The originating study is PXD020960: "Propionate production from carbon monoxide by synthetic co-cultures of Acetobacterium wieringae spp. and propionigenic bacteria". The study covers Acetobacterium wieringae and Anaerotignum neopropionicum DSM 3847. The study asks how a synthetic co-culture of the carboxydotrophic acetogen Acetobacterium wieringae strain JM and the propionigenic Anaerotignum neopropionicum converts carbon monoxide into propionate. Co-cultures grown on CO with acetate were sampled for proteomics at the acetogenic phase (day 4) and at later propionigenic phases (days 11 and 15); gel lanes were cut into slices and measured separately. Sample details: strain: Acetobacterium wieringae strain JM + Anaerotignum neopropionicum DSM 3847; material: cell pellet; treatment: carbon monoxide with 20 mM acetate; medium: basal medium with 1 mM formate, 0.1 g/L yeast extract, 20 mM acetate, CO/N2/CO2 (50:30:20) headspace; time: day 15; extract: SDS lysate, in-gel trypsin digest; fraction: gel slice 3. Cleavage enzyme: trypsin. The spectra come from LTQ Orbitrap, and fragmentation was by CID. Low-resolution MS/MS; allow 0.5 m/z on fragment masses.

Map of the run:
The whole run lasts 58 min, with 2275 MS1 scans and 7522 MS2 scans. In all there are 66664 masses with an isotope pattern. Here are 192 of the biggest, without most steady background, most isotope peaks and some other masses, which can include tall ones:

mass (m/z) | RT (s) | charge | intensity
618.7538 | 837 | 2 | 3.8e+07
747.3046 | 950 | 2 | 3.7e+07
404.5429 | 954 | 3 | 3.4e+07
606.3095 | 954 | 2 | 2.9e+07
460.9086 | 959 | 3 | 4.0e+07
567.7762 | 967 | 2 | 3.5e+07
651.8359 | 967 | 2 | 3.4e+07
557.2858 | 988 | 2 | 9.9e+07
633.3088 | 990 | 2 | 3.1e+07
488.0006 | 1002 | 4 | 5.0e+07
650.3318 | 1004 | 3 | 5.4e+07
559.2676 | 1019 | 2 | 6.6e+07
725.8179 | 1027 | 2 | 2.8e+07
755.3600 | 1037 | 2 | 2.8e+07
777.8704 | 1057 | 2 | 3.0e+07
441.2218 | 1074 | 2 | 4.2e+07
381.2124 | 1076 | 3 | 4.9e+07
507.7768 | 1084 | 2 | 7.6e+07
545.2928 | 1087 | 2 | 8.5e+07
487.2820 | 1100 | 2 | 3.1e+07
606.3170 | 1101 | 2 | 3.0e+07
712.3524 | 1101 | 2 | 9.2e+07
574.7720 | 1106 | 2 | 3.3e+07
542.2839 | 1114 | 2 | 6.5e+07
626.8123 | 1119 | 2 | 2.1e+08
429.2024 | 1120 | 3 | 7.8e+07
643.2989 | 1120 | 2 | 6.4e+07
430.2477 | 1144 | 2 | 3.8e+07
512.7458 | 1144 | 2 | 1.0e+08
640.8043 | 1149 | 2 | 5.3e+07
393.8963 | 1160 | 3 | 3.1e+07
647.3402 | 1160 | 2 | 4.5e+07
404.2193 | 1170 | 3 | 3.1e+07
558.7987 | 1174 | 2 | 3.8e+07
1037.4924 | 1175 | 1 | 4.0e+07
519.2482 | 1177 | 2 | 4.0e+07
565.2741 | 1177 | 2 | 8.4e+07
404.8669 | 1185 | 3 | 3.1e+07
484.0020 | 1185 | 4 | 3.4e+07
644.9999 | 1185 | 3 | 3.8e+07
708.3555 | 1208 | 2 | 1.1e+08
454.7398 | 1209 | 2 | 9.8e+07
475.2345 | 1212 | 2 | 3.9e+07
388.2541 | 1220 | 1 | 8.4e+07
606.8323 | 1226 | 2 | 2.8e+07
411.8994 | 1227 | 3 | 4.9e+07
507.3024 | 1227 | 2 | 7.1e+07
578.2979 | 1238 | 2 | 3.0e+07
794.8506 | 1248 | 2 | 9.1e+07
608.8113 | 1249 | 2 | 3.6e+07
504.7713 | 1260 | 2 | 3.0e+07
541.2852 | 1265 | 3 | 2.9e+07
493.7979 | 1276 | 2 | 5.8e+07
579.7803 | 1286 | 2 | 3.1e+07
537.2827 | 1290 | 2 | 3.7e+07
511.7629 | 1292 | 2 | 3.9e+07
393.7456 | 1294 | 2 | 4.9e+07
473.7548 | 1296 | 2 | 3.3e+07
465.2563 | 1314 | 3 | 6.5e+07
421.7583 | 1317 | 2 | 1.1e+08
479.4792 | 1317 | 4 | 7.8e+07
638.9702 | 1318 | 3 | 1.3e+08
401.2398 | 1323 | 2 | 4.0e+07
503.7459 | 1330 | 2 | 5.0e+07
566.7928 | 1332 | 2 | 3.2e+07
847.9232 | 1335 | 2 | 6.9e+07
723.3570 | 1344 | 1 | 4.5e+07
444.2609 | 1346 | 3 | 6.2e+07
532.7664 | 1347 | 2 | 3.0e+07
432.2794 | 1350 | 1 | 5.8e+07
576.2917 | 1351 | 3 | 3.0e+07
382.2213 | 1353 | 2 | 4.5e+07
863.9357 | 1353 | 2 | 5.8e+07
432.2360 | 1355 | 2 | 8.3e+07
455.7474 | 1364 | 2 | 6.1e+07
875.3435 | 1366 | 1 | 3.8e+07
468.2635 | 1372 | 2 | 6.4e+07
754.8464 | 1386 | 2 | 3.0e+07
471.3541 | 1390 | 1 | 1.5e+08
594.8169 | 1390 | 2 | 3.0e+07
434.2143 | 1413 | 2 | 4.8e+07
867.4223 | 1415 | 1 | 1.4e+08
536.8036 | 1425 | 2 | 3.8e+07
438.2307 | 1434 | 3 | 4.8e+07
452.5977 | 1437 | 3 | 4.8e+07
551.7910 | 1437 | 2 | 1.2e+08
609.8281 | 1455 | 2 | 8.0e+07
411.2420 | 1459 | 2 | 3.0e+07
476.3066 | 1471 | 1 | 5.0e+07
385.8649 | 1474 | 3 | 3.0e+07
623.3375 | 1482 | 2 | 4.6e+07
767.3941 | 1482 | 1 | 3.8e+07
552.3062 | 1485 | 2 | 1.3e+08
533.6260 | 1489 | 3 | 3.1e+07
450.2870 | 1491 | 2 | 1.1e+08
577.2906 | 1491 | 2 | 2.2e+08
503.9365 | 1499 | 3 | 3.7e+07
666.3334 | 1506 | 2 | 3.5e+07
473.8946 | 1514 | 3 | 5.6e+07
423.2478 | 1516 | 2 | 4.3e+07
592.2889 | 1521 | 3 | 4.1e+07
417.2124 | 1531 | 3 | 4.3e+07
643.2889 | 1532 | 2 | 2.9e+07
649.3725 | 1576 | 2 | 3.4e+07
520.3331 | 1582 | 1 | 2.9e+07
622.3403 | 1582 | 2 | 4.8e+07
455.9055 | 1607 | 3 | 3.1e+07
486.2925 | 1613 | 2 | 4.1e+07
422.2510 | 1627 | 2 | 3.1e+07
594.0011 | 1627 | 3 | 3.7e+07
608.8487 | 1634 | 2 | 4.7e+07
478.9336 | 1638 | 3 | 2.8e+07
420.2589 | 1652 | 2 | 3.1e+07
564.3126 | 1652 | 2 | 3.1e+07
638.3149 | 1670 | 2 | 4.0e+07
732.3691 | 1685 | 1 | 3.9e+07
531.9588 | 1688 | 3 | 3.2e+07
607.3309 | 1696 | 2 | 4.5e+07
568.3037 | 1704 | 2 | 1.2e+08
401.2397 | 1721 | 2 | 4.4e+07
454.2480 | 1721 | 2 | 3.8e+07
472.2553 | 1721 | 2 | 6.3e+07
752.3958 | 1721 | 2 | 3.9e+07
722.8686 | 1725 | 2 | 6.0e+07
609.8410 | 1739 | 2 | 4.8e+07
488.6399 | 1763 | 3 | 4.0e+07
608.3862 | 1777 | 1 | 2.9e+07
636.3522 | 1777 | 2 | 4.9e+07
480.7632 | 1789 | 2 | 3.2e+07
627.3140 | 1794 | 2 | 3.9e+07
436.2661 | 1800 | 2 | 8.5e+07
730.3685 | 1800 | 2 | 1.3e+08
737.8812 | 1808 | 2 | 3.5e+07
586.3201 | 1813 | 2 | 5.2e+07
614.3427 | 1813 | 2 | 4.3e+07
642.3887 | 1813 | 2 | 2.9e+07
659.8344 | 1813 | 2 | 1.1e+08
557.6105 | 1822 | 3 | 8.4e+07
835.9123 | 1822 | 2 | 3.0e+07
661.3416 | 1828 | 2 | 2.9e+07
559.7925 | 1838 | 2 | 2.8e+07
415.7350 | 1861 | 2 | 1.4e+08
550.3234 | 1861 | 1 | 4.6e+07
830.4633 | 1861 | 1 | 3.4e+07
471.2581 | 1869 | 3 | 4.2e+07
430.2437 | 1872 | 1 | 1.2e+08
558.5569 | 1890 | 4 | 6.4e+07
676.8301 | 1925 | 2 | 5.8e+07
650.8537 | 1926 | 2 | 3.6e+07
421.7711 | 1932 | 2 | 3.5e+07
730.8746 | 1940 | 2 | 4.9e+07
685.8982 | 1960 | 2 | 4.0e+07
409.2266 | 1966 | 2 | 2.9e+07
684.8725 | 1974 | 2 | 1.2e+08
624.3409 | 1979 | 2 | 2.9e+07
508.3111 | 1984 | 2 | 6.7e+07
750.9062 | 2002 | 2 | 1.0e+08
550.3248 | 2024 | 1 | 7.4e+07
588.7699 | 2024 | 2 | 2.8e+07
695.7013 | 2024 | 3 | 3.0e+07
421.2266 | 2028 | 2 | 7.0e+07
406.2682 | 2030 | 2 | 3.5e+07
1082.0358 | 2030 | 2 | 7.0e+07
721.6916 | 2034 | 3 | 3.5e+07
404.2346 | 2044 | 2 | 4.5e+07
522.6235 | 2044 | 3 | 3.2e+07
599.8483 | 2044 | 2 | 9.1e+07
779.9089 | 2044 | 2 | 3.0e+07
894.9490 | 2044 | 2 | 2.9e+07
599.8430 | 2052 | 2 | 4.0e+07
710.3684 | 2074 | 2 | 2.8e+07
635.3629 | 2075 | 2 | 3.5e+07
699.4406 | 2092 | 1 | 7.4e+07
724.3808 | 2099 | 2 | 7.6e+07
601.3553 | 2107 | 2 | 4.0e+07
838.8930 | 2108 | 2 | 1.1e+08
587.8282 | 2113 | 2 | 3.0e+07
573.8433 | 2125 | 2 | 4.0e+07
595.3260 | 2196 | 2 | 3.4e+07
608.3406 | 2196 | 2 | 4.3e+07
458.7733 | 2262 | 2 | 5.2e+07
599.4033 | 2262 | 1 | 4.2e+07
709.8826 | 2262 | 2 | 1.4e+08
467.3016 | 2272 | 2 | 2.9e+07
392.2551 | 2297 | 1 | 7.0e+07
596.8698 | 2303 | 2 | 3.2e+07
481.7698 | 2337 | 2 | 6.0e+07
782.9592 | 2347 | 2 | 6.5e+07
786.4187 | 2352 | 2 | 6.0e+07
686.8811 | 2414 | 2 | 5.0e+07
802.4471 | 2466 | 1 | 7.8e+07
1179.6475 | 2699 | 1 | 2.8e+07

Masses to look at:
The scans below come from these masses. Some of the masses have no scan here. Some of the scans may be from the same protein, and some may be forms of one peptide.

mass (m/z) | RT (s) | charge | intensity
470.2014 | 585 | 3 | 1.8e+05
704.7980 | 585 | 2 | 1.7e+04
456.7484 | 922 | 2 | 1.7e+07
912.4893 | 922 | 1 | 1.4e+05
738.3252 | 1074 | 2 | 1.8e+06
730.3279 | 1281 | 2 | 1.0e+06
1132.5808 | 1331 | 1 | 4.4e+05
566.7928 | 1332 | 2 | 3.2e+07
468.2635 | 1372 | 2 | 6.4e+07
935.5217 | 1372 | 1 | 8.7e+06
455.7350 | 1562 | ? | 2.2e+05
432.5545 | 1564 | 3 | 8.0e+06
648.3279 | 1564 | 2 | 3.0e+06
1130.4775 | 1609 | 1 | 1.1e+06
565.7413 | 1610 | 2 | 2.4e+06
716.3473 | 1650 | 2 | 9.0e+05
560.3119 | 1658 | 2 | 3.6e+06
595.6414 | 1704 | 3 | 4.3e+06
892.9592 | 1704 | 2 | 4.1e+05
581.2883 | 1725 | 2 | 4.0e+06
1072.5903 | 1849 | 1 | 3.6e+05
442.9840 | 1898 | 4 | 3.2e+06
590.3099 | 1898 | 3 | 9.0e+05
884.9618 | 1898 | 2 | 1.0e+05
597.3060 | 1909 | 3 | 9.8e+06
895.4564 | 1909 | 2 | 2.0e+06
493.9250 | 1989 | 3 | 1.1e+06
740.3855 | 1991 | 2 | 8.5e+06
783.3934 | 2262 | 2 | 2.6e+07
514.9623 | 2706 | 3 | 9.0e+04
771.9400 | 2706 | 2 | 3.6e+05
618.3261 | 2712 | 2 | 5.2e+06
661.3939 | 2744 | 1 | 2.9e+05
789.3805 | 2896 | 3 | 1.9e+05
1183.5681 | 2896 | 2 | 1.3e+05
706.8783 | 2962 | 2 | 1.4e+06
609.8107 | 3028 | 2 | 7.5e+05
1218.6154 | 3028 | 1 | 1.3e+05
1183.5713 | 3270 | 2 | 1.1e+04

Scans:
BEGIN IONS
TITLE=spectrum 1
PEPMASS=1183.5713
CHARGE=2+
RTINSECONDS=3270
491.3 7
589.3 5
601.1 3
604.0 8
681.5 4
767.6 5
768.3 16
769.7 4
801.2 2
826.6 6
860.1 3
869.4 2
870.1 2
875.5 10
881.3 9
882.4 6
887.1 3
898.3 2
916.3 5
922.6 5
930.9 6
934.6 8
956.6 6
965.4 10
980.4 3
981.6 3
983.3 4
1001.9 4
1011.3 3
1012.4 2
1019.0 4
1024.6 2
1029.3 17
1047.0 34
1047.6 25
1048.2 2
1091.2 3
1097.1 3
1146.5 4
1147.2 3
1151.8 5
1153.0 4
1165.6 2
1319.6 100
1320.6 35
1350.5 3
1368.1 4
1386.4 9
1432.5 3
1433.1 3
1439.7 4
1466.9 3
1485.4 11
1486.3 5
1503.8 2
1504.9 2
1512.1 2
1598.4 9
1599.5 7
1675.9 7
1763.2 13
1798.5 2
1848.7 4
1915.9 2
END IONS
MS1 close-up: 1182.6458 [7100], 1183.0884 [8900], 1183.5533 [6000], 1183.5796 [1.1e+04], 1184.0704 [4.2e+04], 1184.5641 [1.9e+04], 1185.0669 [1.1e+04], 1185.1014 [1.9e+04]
Suggested sequence: M[Oxidation]VEDISGDAIPELVISMYDPR - confident, 99%
Interpreted peaks: {"768.3": "y6+", "881.3": "y7+", "980.4": "y8+", "1319.6": "y11+", "1503.8": "y13+", "1675.9": "y15+", "491.3": "b4+", "934.6": "b9+", "1047.6": "b10+", "1386.4": "b13+", "1485.4": "b14+", "916.3": "b9-H2O+", "1029.3": "b10-H2O+", "882.4": "y7+ isotope", "1320.6": "y11+ isotope", "1486.3": "b14+ isotope", "1504.9": "y13+ isotope"}

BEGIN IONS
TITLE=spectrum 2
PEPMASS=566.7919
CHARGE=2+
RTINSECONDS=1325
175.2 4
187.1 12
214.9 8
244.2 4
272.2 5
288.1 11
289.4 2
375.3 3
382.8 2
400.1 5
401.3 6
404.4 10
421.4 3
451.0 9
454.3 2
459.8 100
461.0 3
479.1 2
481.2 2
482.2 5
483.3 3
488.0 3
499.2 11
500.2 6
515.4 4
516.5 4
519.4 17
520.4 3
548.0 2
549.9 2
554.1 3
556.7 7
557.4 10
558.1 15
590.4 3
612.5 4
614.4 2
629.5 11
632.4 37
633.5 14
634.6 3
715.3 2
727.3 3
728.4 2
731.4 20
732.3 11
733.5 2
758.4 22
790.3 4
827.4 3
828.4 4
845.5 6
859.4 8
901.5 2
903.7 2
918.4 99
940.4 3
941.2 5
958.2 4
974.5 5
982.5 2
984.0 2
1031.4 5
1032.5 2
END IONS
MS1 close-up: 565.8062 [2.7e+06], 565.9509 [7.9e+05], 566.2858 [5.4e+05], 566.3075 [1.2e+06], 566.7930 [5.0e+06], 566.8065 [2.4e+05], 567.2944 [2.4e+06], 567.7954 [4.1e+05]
Suggested sequence: TIC[Carbamidomethyl]ENNIIR - confident, 99%
Interpreted peaks: {"175.2": "y1+", "288.1": "y2+", "401.3": "y3+", "515.4": "y4+", "629.5": "y5+", "758.4": "y6+", "918.4": "y7+", "459.8": "y7++", "214.9": "b2+", "375.3": "b3+", "845.5": "b7+", "901.5": "y7-NH3+", "451.0": "y7-H2O++", "715.3": "b6-NH3+", "827.4": "b7-H2O+", "828.4": "b7-NH3+", "940.4": "b8-H2O+", "187.1": "a2+", "558.1": "precursor-H2O++"}

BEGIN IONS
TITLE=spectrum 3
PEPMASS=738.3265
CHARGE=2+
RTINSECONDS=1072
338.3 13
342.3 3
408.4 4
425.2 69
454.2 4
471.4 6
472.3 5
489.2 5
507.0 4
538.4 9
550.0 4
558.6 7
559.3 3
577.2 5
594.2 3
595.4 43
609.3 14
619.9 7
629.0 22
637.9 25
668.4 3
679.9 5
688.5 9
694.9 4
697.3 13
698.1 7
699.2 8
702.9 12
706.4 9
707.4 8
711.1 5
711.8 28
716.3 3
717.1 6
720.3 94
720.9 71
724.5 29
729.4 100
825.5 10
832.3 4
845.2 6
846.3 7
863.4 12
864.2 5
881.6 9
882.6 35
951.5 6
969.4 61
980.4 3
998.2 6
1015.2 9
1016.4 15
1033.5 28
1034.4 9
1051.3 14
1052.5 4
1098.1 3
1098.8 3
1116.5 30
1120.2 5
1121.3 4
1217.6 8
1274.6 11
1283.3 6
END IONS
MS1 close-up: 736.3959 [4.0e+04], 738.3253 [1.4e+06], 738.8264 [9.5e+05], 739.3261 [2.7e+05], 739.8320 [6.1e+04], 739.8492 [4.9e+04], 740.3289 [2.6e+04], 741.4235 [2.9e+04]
Suggested sequence: SNGTM[Oxidation]SGTEGLSYR - confident, 99%
Interpreted peaks: {"338.3": "y2+", "425.2": "y3+", "538.4": "y4+", "595.4": "y5+", "724.5": "y6+", "825.5": "y7+", "882.6": "y8+", "969.4": "y9+", "1116.5": "y10+", "1217.6": "y11+", "609.3": "y11++", "1274.6": "y12+", "637.9": "y12++", "694.9": "y13++", "594.2": "b6+", "881.6": "b9+", "1051.3": "b11+", "408.4": "y3-NH3+", "706.4": "y6-H2O+", "951.5": "y9-H2O+", "629.0": "y12-H2O++", "342.3": "b4-H2O+", "489.2": "b5-H2O+", "577.2": "b6-NH3+", "863.4": "b9-H2O+", "1033.5": "b11-H2O+", "729.4": "precursor-H2O++", "864.2": "b9-H2O+ isotope", "1034.4": "b11-H2O+ isotope"}

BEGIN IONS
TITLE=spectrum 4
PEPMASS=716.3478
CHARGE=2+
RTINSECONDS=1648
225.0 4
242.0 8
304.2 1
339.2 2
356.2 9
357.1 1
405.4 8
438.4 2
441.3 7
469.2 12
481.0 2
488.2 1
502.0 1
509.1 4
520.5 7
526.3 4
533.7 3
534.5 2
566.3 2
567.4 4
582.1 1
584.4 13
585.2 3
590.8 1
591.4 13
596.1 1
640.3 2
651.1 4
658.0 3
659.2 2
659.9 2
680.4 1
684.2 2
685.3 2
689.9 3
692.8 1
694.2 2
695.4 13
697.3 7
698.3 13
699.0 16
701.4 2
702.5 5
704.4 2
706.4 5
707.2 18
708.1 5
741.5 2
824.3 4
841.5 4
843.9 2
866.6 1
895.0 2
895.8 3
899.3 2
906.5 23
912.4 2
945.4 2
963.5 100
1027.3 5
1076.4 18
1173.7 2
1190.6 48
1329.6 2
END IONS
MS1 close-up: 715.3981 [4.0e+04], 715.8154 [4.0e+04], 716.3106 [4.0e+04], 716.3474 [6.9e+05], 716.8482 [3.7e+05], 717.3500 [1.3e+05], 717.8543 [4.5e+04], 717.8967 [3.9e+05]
Suggested sequence: IQNIGWEADTER - confident, 99%
Interpreted peaks: {"304.2": "y2+", "405.4": "y3+", "591.4": "y5+", "906.5": "y7+", "963.5": "y8+", "1076.4": "y9+", "1190.6": "y10+", "659.9": "y11++", "242.0": "b2+", "356.2": "b3+", "469.2": "b4+", "526.3": "b5+", "841.5": "b7+", "912.4": "b8+", "702.5": "y6-H2O+", "225.0": "b2-NH3+", "509.1": "b5-NH3+", "695.4": "b6-NH3+", "824.3": "b7-NH3+", "441.3": "a4+", "707.2": "precursor-H2O++", "357.1": "b3+ isotope"}

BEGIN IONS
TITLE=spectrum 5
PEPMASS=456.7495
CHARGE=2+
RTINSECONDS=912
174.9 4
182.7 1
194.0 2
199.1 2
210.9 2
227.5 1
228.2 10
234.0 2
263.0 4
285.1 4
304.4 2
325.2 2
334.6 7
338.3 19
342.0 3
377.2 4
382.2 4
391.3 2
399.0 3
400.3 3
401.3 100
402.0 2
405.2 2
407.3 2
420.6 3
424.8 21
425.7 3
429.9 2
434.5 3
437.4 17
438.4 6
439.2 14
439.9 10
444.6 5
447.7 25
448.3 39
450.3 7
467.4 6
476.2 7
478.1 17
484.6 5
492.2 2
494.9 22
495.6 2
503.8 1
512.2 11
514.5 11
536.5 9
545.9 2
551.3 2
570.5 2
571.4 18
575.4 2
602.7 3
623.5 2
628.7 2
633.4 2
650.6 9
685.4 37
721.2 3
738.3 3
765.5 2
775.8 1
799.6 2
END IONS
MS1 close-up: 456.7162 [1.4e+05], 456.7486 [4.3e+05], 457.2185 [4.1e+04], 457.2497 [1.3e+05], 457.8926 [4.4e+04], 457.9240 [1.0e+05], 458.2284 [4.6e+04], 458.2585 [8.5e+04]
Suggested sequence: LNNGIPER - confident, 99%
Interpreted peaks: {"401.3": "y3+", "514.5": "y4+", "571.4": "y5+", "685.4": "y6+", "400.3": "y7++", "228.2": "b2+", "512.2": "b5+", "738.3": "b7+", "382.2": "b4-NH3+", "447.7": "precursor-H2O++"}

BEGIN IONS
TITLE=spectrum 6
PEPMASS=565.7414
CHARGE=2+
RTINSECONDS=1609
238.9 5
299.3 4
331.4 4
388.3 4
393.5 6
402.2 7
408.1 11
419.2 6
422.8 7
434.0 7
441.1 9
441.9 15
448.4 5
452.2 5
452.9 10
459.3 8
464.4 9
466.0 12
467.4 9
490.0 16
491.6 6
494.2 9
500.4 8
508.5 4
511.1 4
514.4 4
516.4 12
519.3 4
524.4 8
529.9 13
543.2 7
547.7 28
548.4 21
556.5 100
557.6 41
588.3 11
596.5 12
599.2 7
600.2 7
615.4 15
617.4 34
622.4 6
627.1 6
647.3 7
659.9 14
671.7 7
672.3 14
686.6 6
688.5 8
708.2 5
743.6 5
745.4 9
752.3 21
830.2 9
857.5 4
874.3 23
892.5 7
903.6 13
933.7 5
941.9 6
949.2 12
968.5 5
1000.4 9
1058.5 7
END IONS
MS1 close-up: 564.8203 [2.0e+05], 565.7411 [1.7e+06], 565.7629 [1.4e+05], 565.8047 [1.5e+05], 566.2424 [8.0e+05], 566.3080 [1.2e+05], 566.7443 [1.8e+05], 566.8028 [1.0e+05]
Suggested sequence: NGESAGTAGFGY - confident, 99%
Interpreted peaks: {"514.4": "y5+", "615.4": "y6+", "672.3": "y7+", "743.6": "y8+", "388.3": "b4+", "459.3": "b5+", "516.4": "b6+", "617.4": "b7+", "688.5": "b8+", "745.4": "b9+", "892.5": "b10+", "556.5": "precursor-H2O++"}

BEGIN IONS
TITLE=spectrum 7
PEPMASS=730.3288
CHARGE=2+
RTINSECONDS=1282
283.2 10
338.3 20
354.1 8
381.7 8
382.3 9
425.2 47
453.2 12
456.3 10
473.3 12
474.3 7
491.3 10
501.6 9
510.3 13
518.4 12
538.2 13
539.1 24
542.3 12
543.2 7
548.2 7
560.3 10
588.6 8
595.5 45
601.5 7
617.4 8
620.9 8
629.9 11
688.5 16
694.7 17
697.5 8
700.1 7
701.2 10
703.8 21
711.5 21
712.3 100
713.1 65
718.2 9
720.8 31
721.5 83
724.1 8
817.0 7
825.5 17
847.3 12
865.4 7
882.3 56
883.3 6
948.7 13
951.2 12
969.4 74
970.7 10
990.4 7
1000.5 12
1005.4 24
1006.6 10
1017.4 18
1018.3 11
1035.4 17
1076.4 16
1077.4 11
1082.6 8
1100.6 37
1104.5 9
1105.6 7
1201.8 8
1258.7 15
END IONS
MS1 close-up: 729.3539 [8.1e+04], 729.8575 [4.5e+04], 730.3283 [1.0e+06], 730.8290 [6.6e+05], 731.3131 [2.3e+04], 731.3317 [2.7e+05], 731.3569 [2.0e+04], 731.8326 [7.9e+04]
Against scan 3, the neutral mass is about 16.00 Da lighter. The peaks in common include that scan's y2+, y3+, y4+, y5+, y7+, y8+ and y9+. Moved by the same mass, divided by the ion's charge: that scan's b11+ to 1035.4, y10+ to 1100.6, y11++ to 601.5, y12+ to 1258.7, y12++ to 629.9.
Suggested sequence: SNGTMSGTEGLSYR - confident, 99%
Interpreted peaks: {"338.3": "y2+", "425.2": "y3+", "538.2": "y4+", "595.5": "y5+", "825.5": "y7+", "882.3": "y8+", "969.4": "y9+", "1100.6": "y10+", "601.5": "y11++", "1258.7": "y12+", "629.9": "y12++", "491.3": "b5+", "1035.4": "b11+", "1082.6": "y10-H2O+", "620.9": "y12-H2O++", "473.3": "b5-H2O+", "560.3": "b6-H2O+", "718.2": "b8-H2O+", "847.3": "b9-H2O+", "1017.4": "b11-H2O+", "1104.5": "b12-H2O+", "721.5": "precursor-H2O++", "883.3": "y8+ isotope", "1018.3": "b11-H2O+ isotope"}

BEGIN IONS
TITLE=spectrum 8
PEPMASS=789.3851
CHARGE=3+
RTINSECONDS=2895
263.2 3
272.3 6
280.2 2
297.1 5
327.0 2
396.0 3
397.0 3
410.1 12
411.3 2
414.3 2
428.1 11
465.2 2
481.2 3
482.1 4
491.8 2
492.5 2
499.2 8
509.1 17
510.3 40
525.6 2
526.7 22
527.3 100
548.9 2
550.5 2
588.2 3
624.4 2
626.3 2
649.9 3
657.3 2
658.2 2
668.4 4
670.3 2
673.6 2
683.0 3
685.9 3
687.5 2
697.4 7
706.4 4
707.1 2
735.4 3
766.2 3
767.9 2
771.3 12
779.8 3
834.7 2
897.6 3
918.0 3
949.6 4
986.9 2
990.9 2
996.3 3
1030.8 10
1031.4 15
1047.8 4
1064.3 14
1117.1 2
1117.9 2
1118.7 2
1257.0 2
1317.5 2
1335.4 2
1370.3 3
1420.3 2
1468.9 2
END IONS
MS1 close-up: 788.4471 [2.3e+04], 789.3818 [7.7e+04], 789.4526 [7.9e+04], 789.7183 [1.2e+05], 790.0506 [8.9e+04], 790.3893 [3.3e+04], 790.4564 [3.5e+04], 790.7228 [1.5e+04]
Suggested sequence: MVEDISGDAIPELVISM[Oxidation]YDPR - probable, 90%
Interpreted peaks: {"272.3": "y2+", "550.5": "y4+", "697.4": "y5+", "897.6": "y7+", "996.3": "y8+", "668.4": "y11++", "588.2": "b5+", "1031.4": "b10+", "685.9": "b13++", "735.4": "b14++"}

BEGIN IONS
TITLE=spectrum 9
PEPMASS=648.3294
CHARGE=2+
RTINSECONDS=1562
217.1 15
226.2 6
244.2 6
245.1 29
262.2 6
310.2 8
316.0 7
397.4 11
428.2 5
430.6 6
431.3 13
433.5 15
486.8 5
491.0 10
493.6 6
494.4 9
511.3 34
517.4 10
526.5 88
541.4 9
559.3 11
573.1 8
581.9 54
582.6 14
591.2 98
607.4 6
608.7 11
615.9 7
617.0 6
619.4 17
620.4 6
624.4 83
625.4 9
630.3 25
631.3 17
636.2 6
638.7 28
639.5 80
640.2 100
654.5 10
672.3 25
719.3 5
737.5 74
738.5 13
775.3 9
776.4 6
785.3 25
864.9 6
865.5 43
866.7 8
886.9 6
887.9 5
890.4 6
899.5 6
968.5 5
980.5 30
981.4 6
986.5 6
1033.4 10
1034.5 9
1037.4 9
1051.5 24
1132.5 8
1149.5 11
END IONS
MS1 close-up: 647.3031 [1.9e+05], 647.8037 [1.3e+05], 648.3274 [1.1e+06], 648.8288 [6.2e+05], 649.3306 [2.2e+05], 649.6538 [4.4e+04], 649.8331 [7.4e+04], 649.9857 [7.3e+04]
Suggested sequence: DEADKIINSYK - confident, 99%
Interpreted peaks: {"310.2": "y2+", "511.3": "y4+", "624.4": "y5+", "737.5": "y6+", "865.5": "y7+", "433.5": "y7++", "980.5": "y8+", "491.0": "y8++", "1051.5": "y9+", "526.5": "y9++", "591.2": "y10++", "245.1": "b2+", "431.3": "b4+", "559.3": "b5+", "672.3": "b6+", "785.3": "b7+", "899.5": "b8+", "986.5": "b9+", "1149.5": "b10+", "607.4": "y5-NH3+", "719.3": "y6-H2O+", "581.9": "y10-H2O++", "968.5": "b9-H2O+", "1132.5": "b10-NH3+", "217.1": "a2+", "639.5": "precursor-H2O++", "640.2": "precursor-NH3++", "625.4": "y5+ isotope", "738.5": "y6+ isotope", "866.7": "y7+ isotope", "981.4": "y8+ isotope"}

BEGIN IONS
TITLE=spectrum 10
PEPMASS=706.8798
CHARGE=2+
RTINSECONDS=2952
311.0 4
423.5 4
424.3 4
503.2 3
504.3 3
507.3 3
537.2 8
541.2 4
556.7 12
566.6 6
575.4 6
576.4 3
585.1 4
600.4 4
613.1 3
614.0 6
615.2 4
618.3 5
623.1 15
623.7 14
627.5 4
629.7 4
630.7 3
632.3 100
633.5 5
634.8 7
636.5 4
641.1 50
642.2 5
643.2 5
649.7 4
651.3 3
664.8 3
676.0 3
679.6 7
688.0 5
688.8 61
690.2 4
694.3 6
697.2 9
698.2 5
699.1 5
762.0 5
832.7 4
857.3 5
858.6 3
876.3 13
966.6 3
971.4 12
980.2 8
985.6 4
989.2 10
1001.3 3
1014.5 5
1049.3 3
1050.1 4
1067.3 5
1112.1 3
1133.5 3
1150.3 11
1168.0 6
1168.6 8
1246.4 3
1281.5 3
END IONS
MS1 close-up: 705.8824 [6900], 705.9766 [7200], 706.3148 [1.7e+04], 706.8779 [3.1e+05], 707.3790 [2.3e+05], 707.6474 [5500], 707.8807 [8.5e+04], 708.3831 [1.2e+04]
Suggested sequence: FYLLNGSNASTIL - confident, 99%
Interpreted peaks: {"504.3": "y5+", "618.3": "y6+", "876.3": "y9+", "989.2": "y10+", "311.0": "b2+", "537.2": "b4+", "651.3": "b5+", "980.2": "b9+", "1067.3": "b10+", "1168.6": "b11+", "1281.5": "b12+", "971.4": "y10-H2O+", "690.2": "b6-H2O+", "1049.3": "b10-H2O+", "1150.3": "b11-H2O+", "623.1": "a5+"}

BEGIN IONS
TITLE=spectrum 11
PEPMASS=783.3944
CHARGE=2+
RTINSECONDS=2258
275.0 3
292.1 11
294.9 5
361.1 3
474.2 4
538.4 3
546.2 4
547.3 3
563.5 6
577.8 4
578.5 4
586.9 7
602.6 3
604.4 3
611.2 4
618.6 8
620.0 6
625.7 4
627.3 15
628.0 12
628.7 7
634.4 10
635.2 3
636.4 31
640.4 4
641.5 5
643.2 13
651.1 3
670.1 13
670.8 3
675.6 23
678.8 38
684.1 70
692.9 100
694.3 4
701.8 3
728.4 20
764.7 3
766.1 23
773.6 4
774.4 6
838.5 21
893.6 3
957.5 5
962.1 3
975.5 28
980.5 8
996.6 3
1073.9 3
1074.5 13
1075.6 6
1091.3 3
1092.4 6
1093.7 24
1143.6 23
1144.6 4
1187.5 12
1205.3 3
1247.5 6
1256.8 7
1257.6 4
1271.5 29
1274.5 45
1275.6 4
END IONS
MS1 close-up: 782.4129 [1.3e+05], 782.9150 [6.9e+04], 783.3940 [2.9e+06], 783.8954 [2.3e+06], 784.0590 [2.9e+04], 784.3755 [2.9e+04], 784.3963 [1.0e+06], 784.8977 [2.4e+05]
Suggested sequence: YQSIVHPNGFQIY - confident, 99%
Interpreted peaks: {"627.3": "y5+", "838.5": "y7+", "975.5": "y8+", "1074.5": "y9+", "1187.5": "y10+", "1274.5": "y11+", "292.1": "b2+", "728.4": "b6+", "996.6": "b9+", "1143.6": "b10+", "1271.5": "b11+", "636.4": "b11++", "275.0": "b2-NH3+", "361.1": "b3-H2O+", "474.2": "b4-H2O+", "692.9": "b12++ or y12-H2O++", "774.4": "precursor-H2O++", "1075.6": "y9+ isotope", "1144.6": "b10+ isotope", "1275.6": "y11+ isotope"}

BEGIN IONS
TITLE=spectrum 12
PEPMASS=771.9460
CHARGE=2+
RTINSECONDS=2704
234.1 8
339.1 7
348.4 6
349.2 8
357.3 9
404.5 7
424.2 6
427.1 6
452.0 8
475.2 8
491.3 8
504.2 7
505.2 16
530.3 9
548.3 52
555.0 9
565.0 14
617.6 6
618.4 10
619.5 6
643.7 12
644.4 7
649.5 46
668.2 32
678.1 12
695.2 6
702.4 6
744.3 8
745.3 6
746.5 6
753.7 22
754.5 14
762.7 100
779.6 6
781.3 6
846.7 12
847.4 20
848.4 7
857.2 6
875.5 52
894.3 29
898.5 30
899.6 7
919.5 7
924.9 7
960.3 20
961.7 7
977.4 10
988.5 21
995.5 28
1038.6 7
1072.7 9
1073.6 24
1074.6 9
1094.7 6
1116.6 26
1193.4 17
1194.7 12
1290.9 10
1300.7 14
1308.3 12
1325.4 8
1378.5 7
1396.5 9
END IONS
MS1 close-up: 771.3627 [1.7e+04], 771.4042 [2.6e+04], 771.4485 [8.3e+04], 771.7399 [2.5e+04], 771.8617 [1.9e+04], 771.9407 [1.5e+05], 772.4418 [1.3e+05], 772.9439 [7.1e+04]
Suggested sequence: LEAIQIILTGSDAAK - confident, 99%
Interpreted peaks: {"491.3": "y5+", "548.3": "y6+", "649.5": "y7+", "875.5": "y9+", "988.5": "y10+", "1116.6": "y11+", "1300.7": "y13+", "427.1": "b4+", "555.0": "b5+", "668.2": "b6+", "781.3": "b7+", "995.5": "b9+", "1325.4": "b13+", "1396.5": "b14+", "530.3": "y6-H2O+", "744.3": "y8-H2O+", "977.4": "b9-H2O+", "762.7": "precursor-H2O++"}

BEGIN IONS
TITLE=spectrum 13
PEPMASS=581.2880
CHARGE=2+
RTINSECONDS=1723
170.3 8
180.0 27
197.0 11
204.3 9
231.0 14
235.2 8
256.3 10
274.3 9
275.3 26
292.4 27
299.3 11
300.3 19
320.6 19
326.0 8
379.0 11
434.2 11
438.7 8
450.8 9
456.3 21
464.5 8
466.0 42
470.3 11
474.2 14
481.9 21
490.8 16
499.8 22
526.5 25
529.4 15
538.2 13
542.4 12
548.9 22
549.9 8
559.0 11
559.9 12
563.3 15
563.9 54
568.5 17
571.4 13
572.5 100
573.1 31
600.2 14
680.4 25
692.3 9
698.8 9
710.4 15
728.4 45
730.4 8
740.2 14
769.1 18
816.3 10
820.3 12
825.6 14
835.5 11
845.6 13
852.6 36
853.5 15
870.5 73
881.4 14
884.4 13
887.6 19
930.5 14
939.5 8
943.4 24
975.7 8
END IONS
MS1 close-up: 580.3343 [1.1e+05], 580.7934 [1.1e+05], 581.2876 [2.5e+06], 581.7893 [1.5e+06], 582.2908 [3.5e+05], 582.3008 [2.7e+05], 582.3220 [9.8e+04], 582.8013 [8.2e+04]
Compared with scan 11, this peptide measures about 404.21 Da lighter. Shared peaks include that scan's b6+. Moved by the same mass: that scan's y7+ to 434.2 (y4+ here), y8+ to 571.4 (y5+ here), y11+ to 870.5 (y8+ here).
Suggested sequence: YQSIVHPNGF - confident, 99%
Interpreted peaks: {"434.2": "y4+", "571.4": "y5+", "870.5": "y8+", "499.8": "y9++", "728.4": "b6+", "825.6": "b7+", "939.5": "b8+", "474.2": "b4-H2O+", "710.4": "b6-H2O+", "572.5": "precursor-H2O++"}

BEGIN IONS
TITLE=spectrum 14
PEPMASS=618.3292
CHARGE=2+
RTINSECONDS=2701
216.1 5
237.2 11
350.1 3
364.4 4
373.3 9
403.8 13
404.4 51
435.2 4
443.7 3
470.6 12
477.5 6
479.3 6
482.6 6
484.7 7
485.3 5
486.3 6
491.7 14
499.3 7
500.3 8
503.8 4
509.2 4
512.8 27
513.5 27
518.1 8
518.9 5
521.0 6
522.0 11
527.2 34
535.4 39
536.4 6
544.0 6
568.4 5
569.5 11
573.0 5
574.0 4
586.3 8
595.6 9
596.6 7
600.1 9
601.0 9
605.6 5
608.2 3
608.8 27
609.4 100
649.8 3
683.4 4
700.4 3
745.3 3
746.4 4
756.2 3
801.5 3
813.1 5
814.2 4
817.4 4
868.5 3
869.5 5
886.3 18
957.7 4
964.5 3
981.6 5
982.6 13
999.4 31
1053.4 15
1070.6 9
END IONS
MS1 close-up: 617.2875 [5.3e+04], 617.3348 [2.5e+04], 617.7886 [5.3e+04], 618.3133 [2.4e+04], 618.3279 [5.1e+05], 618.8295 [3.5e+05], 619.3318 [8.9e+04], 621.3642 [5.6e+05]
Suggested sequence: QKTDINWIAF - confident, 99%
Interpreted peaks: {"237.2": "y2+", "350.1": "y3+", "586.3": "b5+", "700.4": "b6+", "886.3": "b7+", "999.4": "b8+", "500.3": "b8++", "1070.6": "b9+", "746.4": "y6-NH3+", "568.4": "b5-H2O+", "683.4": "b6-NH3+", "868.5": "b7-H2O+", "869.5": "b7-NH3+", "981.6": "b8-H2O+", "982.6": "b8-NH3+", "1053.4": "b9-NH3+", "609.4": "precursor-H2O++"}

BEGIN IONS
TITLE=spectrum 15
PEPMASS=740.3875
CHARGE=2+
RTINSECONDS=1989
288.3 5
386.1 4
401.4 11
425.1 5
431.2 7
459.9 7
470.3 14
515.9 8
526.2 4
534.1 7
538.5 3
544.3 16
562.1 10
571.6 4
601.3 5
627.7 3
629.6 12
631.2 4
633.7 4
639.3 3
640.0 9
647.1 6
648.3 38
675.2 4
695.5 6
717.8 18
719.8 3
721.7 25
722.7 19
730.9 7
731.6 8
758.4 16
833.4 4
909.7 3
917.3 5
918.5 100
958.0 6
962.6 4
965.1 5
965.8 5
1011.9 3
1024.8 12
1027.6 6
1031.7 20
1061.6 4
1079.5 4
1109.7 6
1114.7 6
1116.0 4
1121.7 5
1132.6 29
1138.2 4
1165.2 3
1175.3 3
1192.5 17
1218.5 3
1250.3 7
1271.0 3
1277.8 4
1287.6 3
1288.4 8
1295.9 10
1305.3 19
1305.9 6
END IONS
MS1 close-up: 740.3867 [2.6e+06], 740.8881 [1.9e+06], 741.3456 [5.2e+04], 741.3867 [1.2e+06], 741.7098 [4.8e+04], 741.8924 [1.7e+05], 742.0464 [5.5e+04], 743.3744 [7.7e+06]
Compared with scan 2, the neutral mass is about 347.19 Da heavier. The peaks in common include scan 2's y2+, y3+, y5+, y6+, y7+ and y7++. Moved by the same mass: scan 2's b7+ to 1192.5 (b10+ here).
Suggested sequence: AIYTIC[Carbamidomethyl]ENNIIR - confident, 99%
Interpreted peaks: {"288.3": "y2+", "401.4": "y3+", "629.6": "y5+", "758.4": "y6+", "918.5": "y7+", "459.9": "y7++", "1031.7": "y8+", "1132.6": "y9+", "1295.9": "y10+", "648.3": "y10++", "1079.5": "b9+", "1192.5": "b10+", "1305.9": "b11+", "1114.7": "y9-H2O+", "431.2": "b4-H2O+", "544.3": "b5-H2O+", "833.4": "b7-H2O+", "1061.6": "b9-H2O+", "1287.6": "b11-H2O+", "731.6": "precursor-H2O++"}

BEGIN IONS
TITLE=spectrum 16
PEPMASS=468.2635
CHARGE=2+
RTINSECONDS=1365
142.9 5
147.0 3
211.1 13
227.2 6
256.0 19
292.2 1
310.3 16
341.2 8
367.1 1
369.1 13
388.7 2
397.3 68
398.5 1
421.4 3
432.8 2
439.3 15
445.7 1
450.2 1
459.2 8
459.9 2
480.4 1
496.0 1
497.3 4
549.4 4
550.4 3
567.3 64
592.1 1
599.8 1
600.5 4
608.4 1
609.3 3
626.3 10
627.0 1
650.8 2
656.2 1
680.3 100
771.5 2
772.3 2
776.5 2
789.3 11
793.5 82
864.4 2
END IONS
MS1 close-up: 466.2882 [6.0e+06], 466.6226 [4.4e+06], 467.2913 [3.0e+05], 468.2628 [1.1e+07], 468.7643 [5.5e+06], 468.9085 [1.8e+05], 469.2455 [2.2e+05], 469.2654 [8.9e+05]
Suggested sequence: AAILQEYK - confident, 99%
Interpreted peaks: {"147.0": "y1+", "310.3": "y2+", "439.3": "y3+", "567.3": "y4+", "680.3": "y5+", "793.5": "y6+", "397.3": "y6++", "432.8": "y7++", "142.9": "b2+", "256.0": "b3+", "369.1": "b4+", "497.3": "b5+", "626.3": "b6+", "789.3": "b7+", "421.4": "y3-H2O+", "549.4": "y4-H2O+", "609.3": "b6-NH3+", "459.2": "precursor-H2O++"}

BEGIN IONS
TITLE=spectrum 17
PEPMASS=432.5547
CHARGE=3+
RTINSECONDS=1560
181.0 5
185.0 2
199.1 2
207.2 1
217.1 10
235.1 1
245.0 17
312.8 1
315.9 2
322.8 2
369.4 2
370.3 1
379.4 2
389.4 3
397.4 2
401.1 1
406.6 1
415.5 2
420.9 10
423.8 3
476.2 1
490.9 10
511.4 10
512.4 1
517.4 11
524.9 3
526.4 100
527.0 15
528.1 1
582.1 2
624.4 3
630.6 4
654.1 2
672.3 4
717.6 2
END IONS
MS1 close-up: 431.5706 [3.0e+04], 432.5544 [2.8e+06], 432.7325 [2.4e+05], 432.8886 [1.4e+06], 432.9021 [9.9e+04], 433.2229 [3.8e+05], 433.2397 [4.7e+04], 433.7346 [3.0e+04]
The same neutral mass as scan 9, in a different charge state and at about the same time. Shared peaks include that scan's b2+, b6+, y4+, y5+, y8++ and y9++.
Suggested sequence: DEADKIINSYK - confident, 99%
Interpreted peaks: {"397.4": "y3+", "511.4": "y4+", "624.4": "y5+", "490.9": "y8++", "526.4": "y9++", "245.0": "b2+", "672.3": "b6+", "517.4": "y9-H2O++", "217.1": "a2+", "512.4": "y4+ isotope"}

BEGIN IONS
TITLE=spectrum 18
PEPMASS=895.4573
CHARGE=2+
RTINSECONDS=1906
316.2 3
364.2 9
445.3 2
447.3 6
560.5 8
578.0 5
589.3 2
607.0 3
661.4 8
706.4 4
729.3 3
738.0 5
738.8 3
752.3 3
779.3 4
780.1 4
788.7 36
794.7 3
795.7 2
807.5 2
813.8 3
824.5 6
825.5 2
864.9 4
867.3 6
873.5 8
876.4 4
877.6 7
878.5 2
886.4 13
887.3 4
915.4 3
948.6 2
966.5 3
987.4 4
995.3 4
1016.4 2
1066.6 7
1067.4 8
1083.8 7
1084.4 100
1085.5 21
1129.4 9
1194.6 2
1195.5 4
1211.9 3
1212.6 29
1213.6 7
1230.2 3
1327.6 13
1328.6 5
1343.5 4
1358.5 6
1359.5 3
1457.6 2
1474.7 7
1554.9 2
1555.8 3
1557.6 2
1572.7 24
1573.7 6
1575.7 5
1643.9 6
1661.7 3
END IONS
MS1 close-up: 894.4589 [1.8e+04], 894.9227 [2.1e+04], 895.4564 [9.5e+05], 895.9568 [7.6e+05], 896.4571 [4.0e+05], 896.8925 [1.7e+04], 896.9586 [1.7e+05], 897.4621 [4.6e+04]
Suggested sequence: TITFDKPYYTLNDAK - confident, 99%
Interpreted peaks: {"447.3": "y4+", "661.4": "y6+", "824.5": "y7+", "987.4": "y8+", "1084.4": "y9+", "1212.6": "y10+", "1327.6": "y11+", "1474.7": "y12+", "738.0": "y12++", "1575.7": "y13+", "788.7": "y13++", "706.4": "b6+", "966.5": "b8+", "1129.4": "b9+", "1343.5": "b11+", "1572.7": "b13+", "1643.9": "b14+", "807.5": "y7-NH3+", "1066.6": "y9-H2O+", "1194.6": "y10-H2O+", "445.3": "b4-H2O+", "1554.9": "b13-H2O+", "1555.8": "b13-NH3+", "886.4": "precursor-H2O++", "825.5": "y7+ isotope", "1085.5": "y9+ isotope", "1328.6": "y11+ isotope", "1573.7": "b13+ isotope"}

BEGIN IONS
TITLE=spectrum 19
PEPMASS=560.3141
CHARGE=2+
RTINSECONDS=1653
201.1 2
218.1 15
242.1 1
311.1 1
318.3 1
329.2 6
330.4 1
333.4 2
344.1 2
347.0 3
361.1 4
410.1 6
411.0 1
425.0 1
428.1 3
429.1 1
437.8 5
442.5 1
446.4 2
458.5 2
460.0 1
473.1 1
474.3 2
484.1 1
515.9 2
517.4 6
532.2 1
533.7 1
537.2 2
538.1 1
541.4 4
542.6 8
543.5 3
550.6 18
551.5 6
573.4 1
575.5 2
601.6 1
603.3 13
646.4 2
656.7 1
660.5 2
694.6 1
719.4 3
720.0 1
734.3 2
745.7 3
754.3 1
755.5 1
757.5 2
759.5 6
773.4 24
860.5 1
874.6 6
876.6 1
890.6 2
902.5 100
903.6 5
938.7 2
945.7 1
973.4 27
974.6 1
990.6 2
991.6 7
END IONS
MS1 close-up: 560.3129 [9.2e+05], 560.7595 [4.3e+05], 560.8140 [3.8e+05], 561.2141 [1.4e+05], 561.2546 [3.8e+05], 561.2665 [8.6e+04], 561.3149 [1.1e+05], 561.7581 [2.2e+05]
Suggested sequence: GFRLEGIEAK - confident, 99%
Interpreted peaks: {"218.1": "y2+", "759.5": "y7+", "458.5": "y8++", "361.1": "b3+", "474.3": "b4+", "603.3": "b5+", "773.4": "b7+", "902.5": "b8+", "973.4": "b9+", "329.2": "y3-H2O+", "344.1": "b3-NH3+", "903.6": "b8+ isotope", "974.6": "b9+ isotope"}

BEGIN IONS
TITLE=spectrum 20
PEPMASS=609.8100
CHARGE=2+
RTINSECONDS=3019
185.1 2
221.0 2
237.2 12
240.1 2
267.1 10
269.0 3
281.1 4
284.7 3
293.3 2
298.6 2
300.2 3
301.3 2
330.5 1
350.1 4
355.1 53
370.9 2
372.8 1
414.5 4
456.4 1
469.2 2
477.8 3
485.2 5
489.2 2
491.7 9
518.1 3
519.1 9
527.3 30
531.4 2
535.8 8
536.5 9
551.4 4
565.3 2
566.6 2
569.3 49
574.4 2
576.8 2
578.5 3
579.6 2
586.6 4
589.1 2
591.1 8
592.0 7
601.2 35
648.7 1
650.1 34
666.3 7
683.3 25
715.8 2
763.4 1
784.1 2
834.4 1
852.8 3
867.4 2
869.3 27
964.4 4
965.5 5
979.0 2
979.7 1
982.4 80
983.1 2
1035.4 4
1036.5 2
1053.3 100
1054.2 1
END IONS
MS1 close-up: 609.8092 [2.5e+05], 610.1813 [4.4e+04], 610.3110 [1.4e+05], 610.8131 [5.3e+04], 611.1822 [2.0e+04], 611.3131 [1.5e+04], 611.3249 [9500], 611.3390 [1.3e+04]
Against scan 14, this peptide measures about 17.04 Da lighter. The peaks in common include that scan's y2+ and y3+. Moved by the same mass, divided by the ion's charge: that scan's b5+ to 569.3, b6+ to 683.3, b7+ to 869.3, b8+ to 982.4, b8++ to 491.7.
Suggested sequence: [Gln->pyro-Glu]-QKTDINWIAF - confident, 99%
Interpreted peaks: {"237.2": "y2+", "350.1": "y3+", "536.5": "y4+", "650.1": "y5+", "240.1": "b2+", "569.3": "b5+", "683.3": "b6+", "869.3": "b7+", "982.4": "b8+", "491.7": "b8++", "1053.3": "b9+", "527.3": "b9++", "551.4": "b5-H2O+", "666.3": "b6-NH3+", "964.4": "b8-H2O+", "965.5": "b8-NH3+", "1035.4": "b9-H2O+", "601.2": "precursor-H2O++", "1054.2": "b9+ isotope"}

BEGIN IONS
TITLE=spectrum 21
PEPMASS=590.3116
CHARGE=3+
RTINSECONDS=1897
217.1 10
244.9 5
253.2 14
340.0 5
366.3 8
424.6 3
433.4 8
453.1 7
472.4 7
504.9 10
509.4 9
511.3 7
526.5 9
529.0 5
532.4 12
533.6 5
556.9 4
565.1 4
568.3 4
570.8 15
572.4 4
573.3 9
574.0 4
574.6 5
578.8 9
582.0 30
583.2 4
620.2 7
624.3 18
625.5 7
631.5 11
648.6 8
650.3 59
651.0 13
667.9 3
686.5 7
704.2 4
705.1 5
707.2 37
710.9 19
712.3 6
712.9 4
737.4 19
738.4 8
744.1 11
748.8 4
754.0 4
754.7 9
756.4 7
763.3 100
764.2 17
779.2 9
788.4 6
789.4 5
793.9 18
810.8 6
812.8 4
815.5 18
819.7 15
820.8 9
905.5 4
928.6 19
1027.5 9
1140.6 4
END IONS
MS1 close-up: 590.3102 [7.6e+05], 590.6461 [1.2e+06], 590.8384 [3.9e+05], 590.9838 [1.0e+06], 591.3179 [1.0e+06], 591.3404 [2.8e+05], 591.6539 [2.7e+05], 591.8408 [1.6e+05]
Compared with scan 9, the neutral mass is about 473.27 Da heavier. The peaks in common include scan 9's y4+, y5+, y6+, y7++ and y9++.
Suggested sequence: MITKDEADKIINSYK - confident, 99%
Interpreted peaks: {"511.3": "y4+", "624.3": "y5+", "737.4": "y6+", "433.4": "y7++", "526.5": "y9++", "648.6": "y11++", "763.3": "y13++", "819.7": "y14++", "573.3": "b10++", "582.0": "y10-H2O++", "217.1": "a2+", "625.5": "y5+ isotope", "738.4": "y6+ isotope"}

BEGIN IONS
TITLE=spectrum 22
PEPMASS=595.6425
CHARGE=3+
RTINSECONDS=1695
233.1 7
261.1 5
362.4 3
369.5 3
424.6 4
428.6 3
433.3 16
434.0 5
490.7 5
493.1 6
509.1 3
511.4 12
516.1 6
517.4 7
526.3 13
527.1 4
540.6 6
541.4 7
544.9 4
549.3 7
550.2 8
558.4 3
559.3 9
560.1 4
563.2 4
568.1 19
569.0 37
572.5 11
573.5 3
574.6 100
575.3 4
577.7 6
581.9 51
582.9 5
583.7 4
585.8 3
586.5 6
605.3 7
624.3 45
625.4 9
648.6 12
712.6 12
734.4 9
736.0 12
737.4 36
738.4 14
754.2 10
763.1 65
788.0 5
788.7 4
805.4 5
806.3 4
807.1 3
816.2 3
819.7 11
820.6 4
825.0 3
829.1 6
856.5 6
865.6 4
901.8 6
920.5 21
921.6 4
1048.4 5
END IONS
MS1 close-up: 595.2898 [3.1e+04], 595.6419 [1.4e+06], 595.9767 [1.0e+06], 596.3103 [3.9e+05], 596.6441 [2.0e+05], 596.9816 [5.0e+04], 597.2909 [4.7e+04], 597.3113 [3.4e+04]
Compared with scan 21, the neutral mass is about 15.99 Da heavier. Recurring here: that scan's y4+, y5+, y6+, y7++, y9++, y11++, y13++ and y14++.
Suggested sequence: M[Oxidation]ITKDEADKIINSYK - confident, 99%
Interpreted peaks: {"511.4": "y4+", "624.3": "y5+", "737.4": "y6+", "865.6": "y7+", "433.3": "y7++", "490.7": "y8++", "526.3": "y9++", "648.6": "y11++", "712.6": "y12++", "763.1": "y13++", "819.7": "y14++", "261.1": "b2+", "605.3": "b5+", "734.4": "b6+", "805.4": "b7+", "920.5": "b8+", "1048.4": "b9+", "572.5": "b10-H2O++", "233.1": "a2+", "625.4": "y5+ isotope", "921.6": "b8+ isotope"}

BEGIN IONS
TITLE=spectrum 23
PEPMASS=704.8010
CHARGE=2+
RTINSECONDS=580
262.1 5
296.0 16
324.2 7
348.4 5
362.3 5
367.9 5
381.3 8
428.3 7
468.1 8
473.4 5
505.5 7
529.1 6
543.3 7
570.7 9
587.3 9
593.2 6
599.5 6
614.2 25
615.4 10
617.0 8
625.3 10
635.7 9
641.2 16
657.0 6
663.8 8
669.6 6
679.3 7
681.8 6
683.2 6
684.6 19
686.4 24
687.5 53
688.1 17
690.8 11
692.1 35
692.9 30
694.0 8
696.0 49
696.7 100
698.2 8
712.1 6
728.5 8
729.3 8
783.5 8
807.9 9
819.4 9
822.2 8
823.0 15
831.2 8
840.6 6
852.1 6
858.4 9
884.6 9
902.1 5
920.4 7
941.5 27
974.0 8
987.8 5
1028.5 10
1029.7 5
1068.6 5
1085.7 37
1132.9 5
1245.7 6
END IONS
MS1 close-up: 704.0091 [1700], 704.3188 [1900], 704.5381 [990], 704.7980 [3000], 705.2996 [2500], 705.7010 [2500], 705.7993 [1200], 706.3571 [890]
Suggested sequence: C[Carbamidomethyl]YGSGGVNSHNEK - confident, 99%
Interpreted peaks: {"614.2": "y5+", "728.5": "y6+", "884.6": "y8+", "941.5": "y9+", "1028.5": "y10+", "1085.7": "y11+", "324.2": "b2+", "381.3": "b3+", "468.1": "b4+", "1068.6": "y11-NH3+", "296.0": "a2+", "696.0": "precursor-H2O++", "696.7": "precursor-NH3++", "1029.7": "y10+ isotope"}

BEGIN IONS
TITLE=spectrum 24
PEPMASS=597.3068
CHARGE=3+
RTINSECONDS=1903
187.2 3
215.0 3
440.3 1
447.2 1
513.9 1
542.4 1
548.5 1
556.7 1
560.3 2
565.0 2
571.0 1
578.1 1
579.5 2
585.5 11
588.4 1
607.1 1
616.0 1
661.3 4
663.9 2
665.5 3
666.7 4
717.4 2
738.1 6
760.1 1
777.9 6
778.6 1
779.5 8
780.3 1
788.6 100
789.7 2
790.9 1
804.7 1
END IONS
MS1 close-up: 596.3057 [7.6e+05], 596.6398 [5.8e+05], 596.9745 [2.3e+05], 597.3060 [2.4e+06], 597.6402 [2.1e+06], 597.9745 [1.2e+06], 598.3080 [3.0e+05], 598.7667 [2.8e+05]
Same neutral mass as scan 18, in a different charge state and at about the same time. Shared peaks include scan 18's y6+, y12++ and y13++.
Suggested sequence: TITFDKPYYTLNDAK - confident, 99%
Interpreted peaks: {"661.3": "y6+", "738.1": "y12++", "788.6": "y13++", "215.0": "b2+", "779.5": "y13-H2O++", "777.9": "b13-H2O++", "187.2": "a2+"}

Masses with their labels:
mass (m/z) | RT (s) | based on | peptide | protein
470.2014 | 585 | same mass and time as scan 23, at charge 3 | C[Carbamidomethyl]YGSGGVNSHNEK | Clostridial hydrophobic W (A0A5D0WQQ7)
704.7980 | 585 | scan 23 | C[Carbamidomethyl]YGSGGVNSHNEK | Clostridial hydrophobic W (A0A5D0WQQ7)
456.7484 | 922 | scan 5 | LNNGIPER | Clostridial hydrophobic W (A0A5D0WQQ7)
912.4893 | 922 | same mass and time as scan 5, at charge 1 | LNNGIPER | Clostridial hydrophobic W (A0A5D0WQQ7)
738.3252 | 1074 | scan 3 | SNGTM[Oxidation]SGTEGLSYR | Clostridial hydrophobic W (A0A5D0WQQ7)
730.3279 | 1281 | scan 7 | SNGTMSGTEGLSYR | Clostridial hydrophobic W (A0A5D0WQQ7)
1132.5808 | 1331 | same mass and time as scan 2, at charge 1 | TIC[Carbamidomethyl]ENNIIR | Clostridial hydrophobic W (A0A5D0WQQ7)
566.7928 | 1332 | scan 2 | TIC[Carbamidomethyl]ENNIIR | Clostridial hydrophobic W (A0A5D0WQQ7)
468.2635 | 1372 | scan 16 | AAILQEYK | Clostridial hydrophobic W (A0A5D0WQQ7)
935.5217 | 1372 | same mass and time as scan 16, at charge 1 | AAILQEYK | Clostridial hydrophobic W (A0A5D0WQQ7)
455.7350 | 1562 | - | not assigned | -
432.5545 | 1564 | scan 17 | DEADKIINSYK | Clostridial hydrophobic W (A0A5D0WQQ7)
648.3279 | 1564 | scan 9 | DEADKIINSYK | Clostridial hydrophobic W (A0A5D0WQQ7)
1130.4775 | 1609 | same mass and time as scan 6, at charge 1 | NGESAGTAGFGY | Clostridial hydrophobic W (A0A5D0WQQ7)
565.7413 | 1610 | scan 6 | NGESAGTAGFGY | Clostridial hydrophobic W (A0A5D0WQQ7)
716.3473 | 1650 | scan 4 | IQNIGWEADTER | Clostridial hydrophobic W (A0A5D0WQQ7)
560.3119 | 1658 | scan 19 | GFRLEGIEAK | Clostridial hydrophobic W (A0A5D0WQQ7)
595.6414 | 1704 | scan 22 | M[Oxidation]ITKDEADKIINSYK | Clostridial hydrophobic W (A0A5D0WQQ7)
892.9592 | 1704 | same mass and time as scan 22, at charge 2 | M[Oxidation]ITKDEADKIINSYK | Clostridial hydrophobic W (A0A5D0WQQ7)
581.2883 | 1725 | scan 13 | YQSIVHPNGF | Clostridial hydrophobic W (A0A5D0WQQ7)
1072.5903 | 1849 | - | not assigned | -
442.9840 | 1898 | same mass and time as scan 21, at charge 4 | MITKDEADKIINSYK | Clostridial hydrophobic W (A0A5D0WQQ7)
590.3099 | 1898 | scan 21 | MITKDEADKIINSYK | Clostridial hydrophobic W (A0A5D0WQQ7)
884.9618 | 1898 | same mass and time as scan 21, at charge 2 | MITKDEADKIINSYK | Clostridial hydrophobic W (A0A5D0WQQ7)
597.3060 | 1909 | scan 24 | TITFDKPYYTLNDAK | Clostridial hydrophobic W (A0A5D0WQQ7)
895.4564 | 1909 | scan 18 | TITFDKPYYTLNDAK | Clostridial hydrophobic W (A0A5D0WQQ7)
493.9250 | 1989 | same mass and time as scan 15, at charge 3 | AIYTIC[Carbamidomethyl]ENNIIR | Clostridial hydrophobic W (A0A5D0WQQ7)
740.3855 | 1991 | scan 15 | AIYTIC[Carbamidomethyl]ENNIIR | Clostridial hydrophobic W (A0A5D0WQQ7)
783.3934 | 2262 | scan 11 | YQSIVHPNGFQIY | Clostridial hydrophobic W (A0A5D0WQQ7)
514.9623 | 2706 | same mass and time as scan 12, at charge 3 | LEAIQIILTGSDAAK | Clostridial hydrophobic W (A0A5D0WQQ7)
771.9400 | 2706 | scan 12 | LEAIQIILTGSDAAK | Clostridial hydrophobic W (A0A5D0WQQ7)
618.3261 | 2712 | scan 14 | QKTDINWIAF | Clostridial hydrophobic W (A0A5D0WQQ7)
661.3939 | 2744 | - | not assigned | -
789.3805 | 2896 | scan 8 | MVEDISGDAIPELVISM[Oxidation]YDPR | Clostridial hydrophobic W (A0A5D0WQQ7)
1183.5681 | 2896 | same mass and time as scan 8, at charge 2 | MVEDISGDAIPELVISM[Oxidation]YDPR | Clostridial hydrophobic W (A0A5D0WQQ7)
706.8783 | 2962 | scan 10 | FYLLNGSNASTIL | Clostridial hydrophobic W (A0A5D0WQQ7)
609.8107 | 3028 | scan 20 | [Gln->pyro-Glu]-QKTDINWIAF | Clostridial hydrophobic W (A0A5D0WQQ7)
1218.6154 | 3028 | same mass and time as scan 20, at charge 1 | [Gln->pyro-Glu]-QKTDINWIAF | Clostridial hydrophobic W (A0A5D0WQQ7)
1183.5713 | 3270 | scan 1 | M[Oxidation]VEDISGDAIPELVISMYDPR | Clostridial hydrophobic W (A0A5D0WQQ7)

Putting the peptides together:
- Scans 1, 2, 3, 4, 5, 6, 7, 8, 9, 10, 11, 12, 13, 14, 15, 16, 17, 18, 19, 20, 21, 22, 23 and 24: 18 peptides of Clostridial hydrophobic W (FXB42_06730, A0A5D0WQQ7, Acetobacterium wieringae). These scans cover residues 8-17, 33-44, 48-76, 96-107, 143-150, 184-217, 222-229, 240-292 and 297-321 of its 321 residues.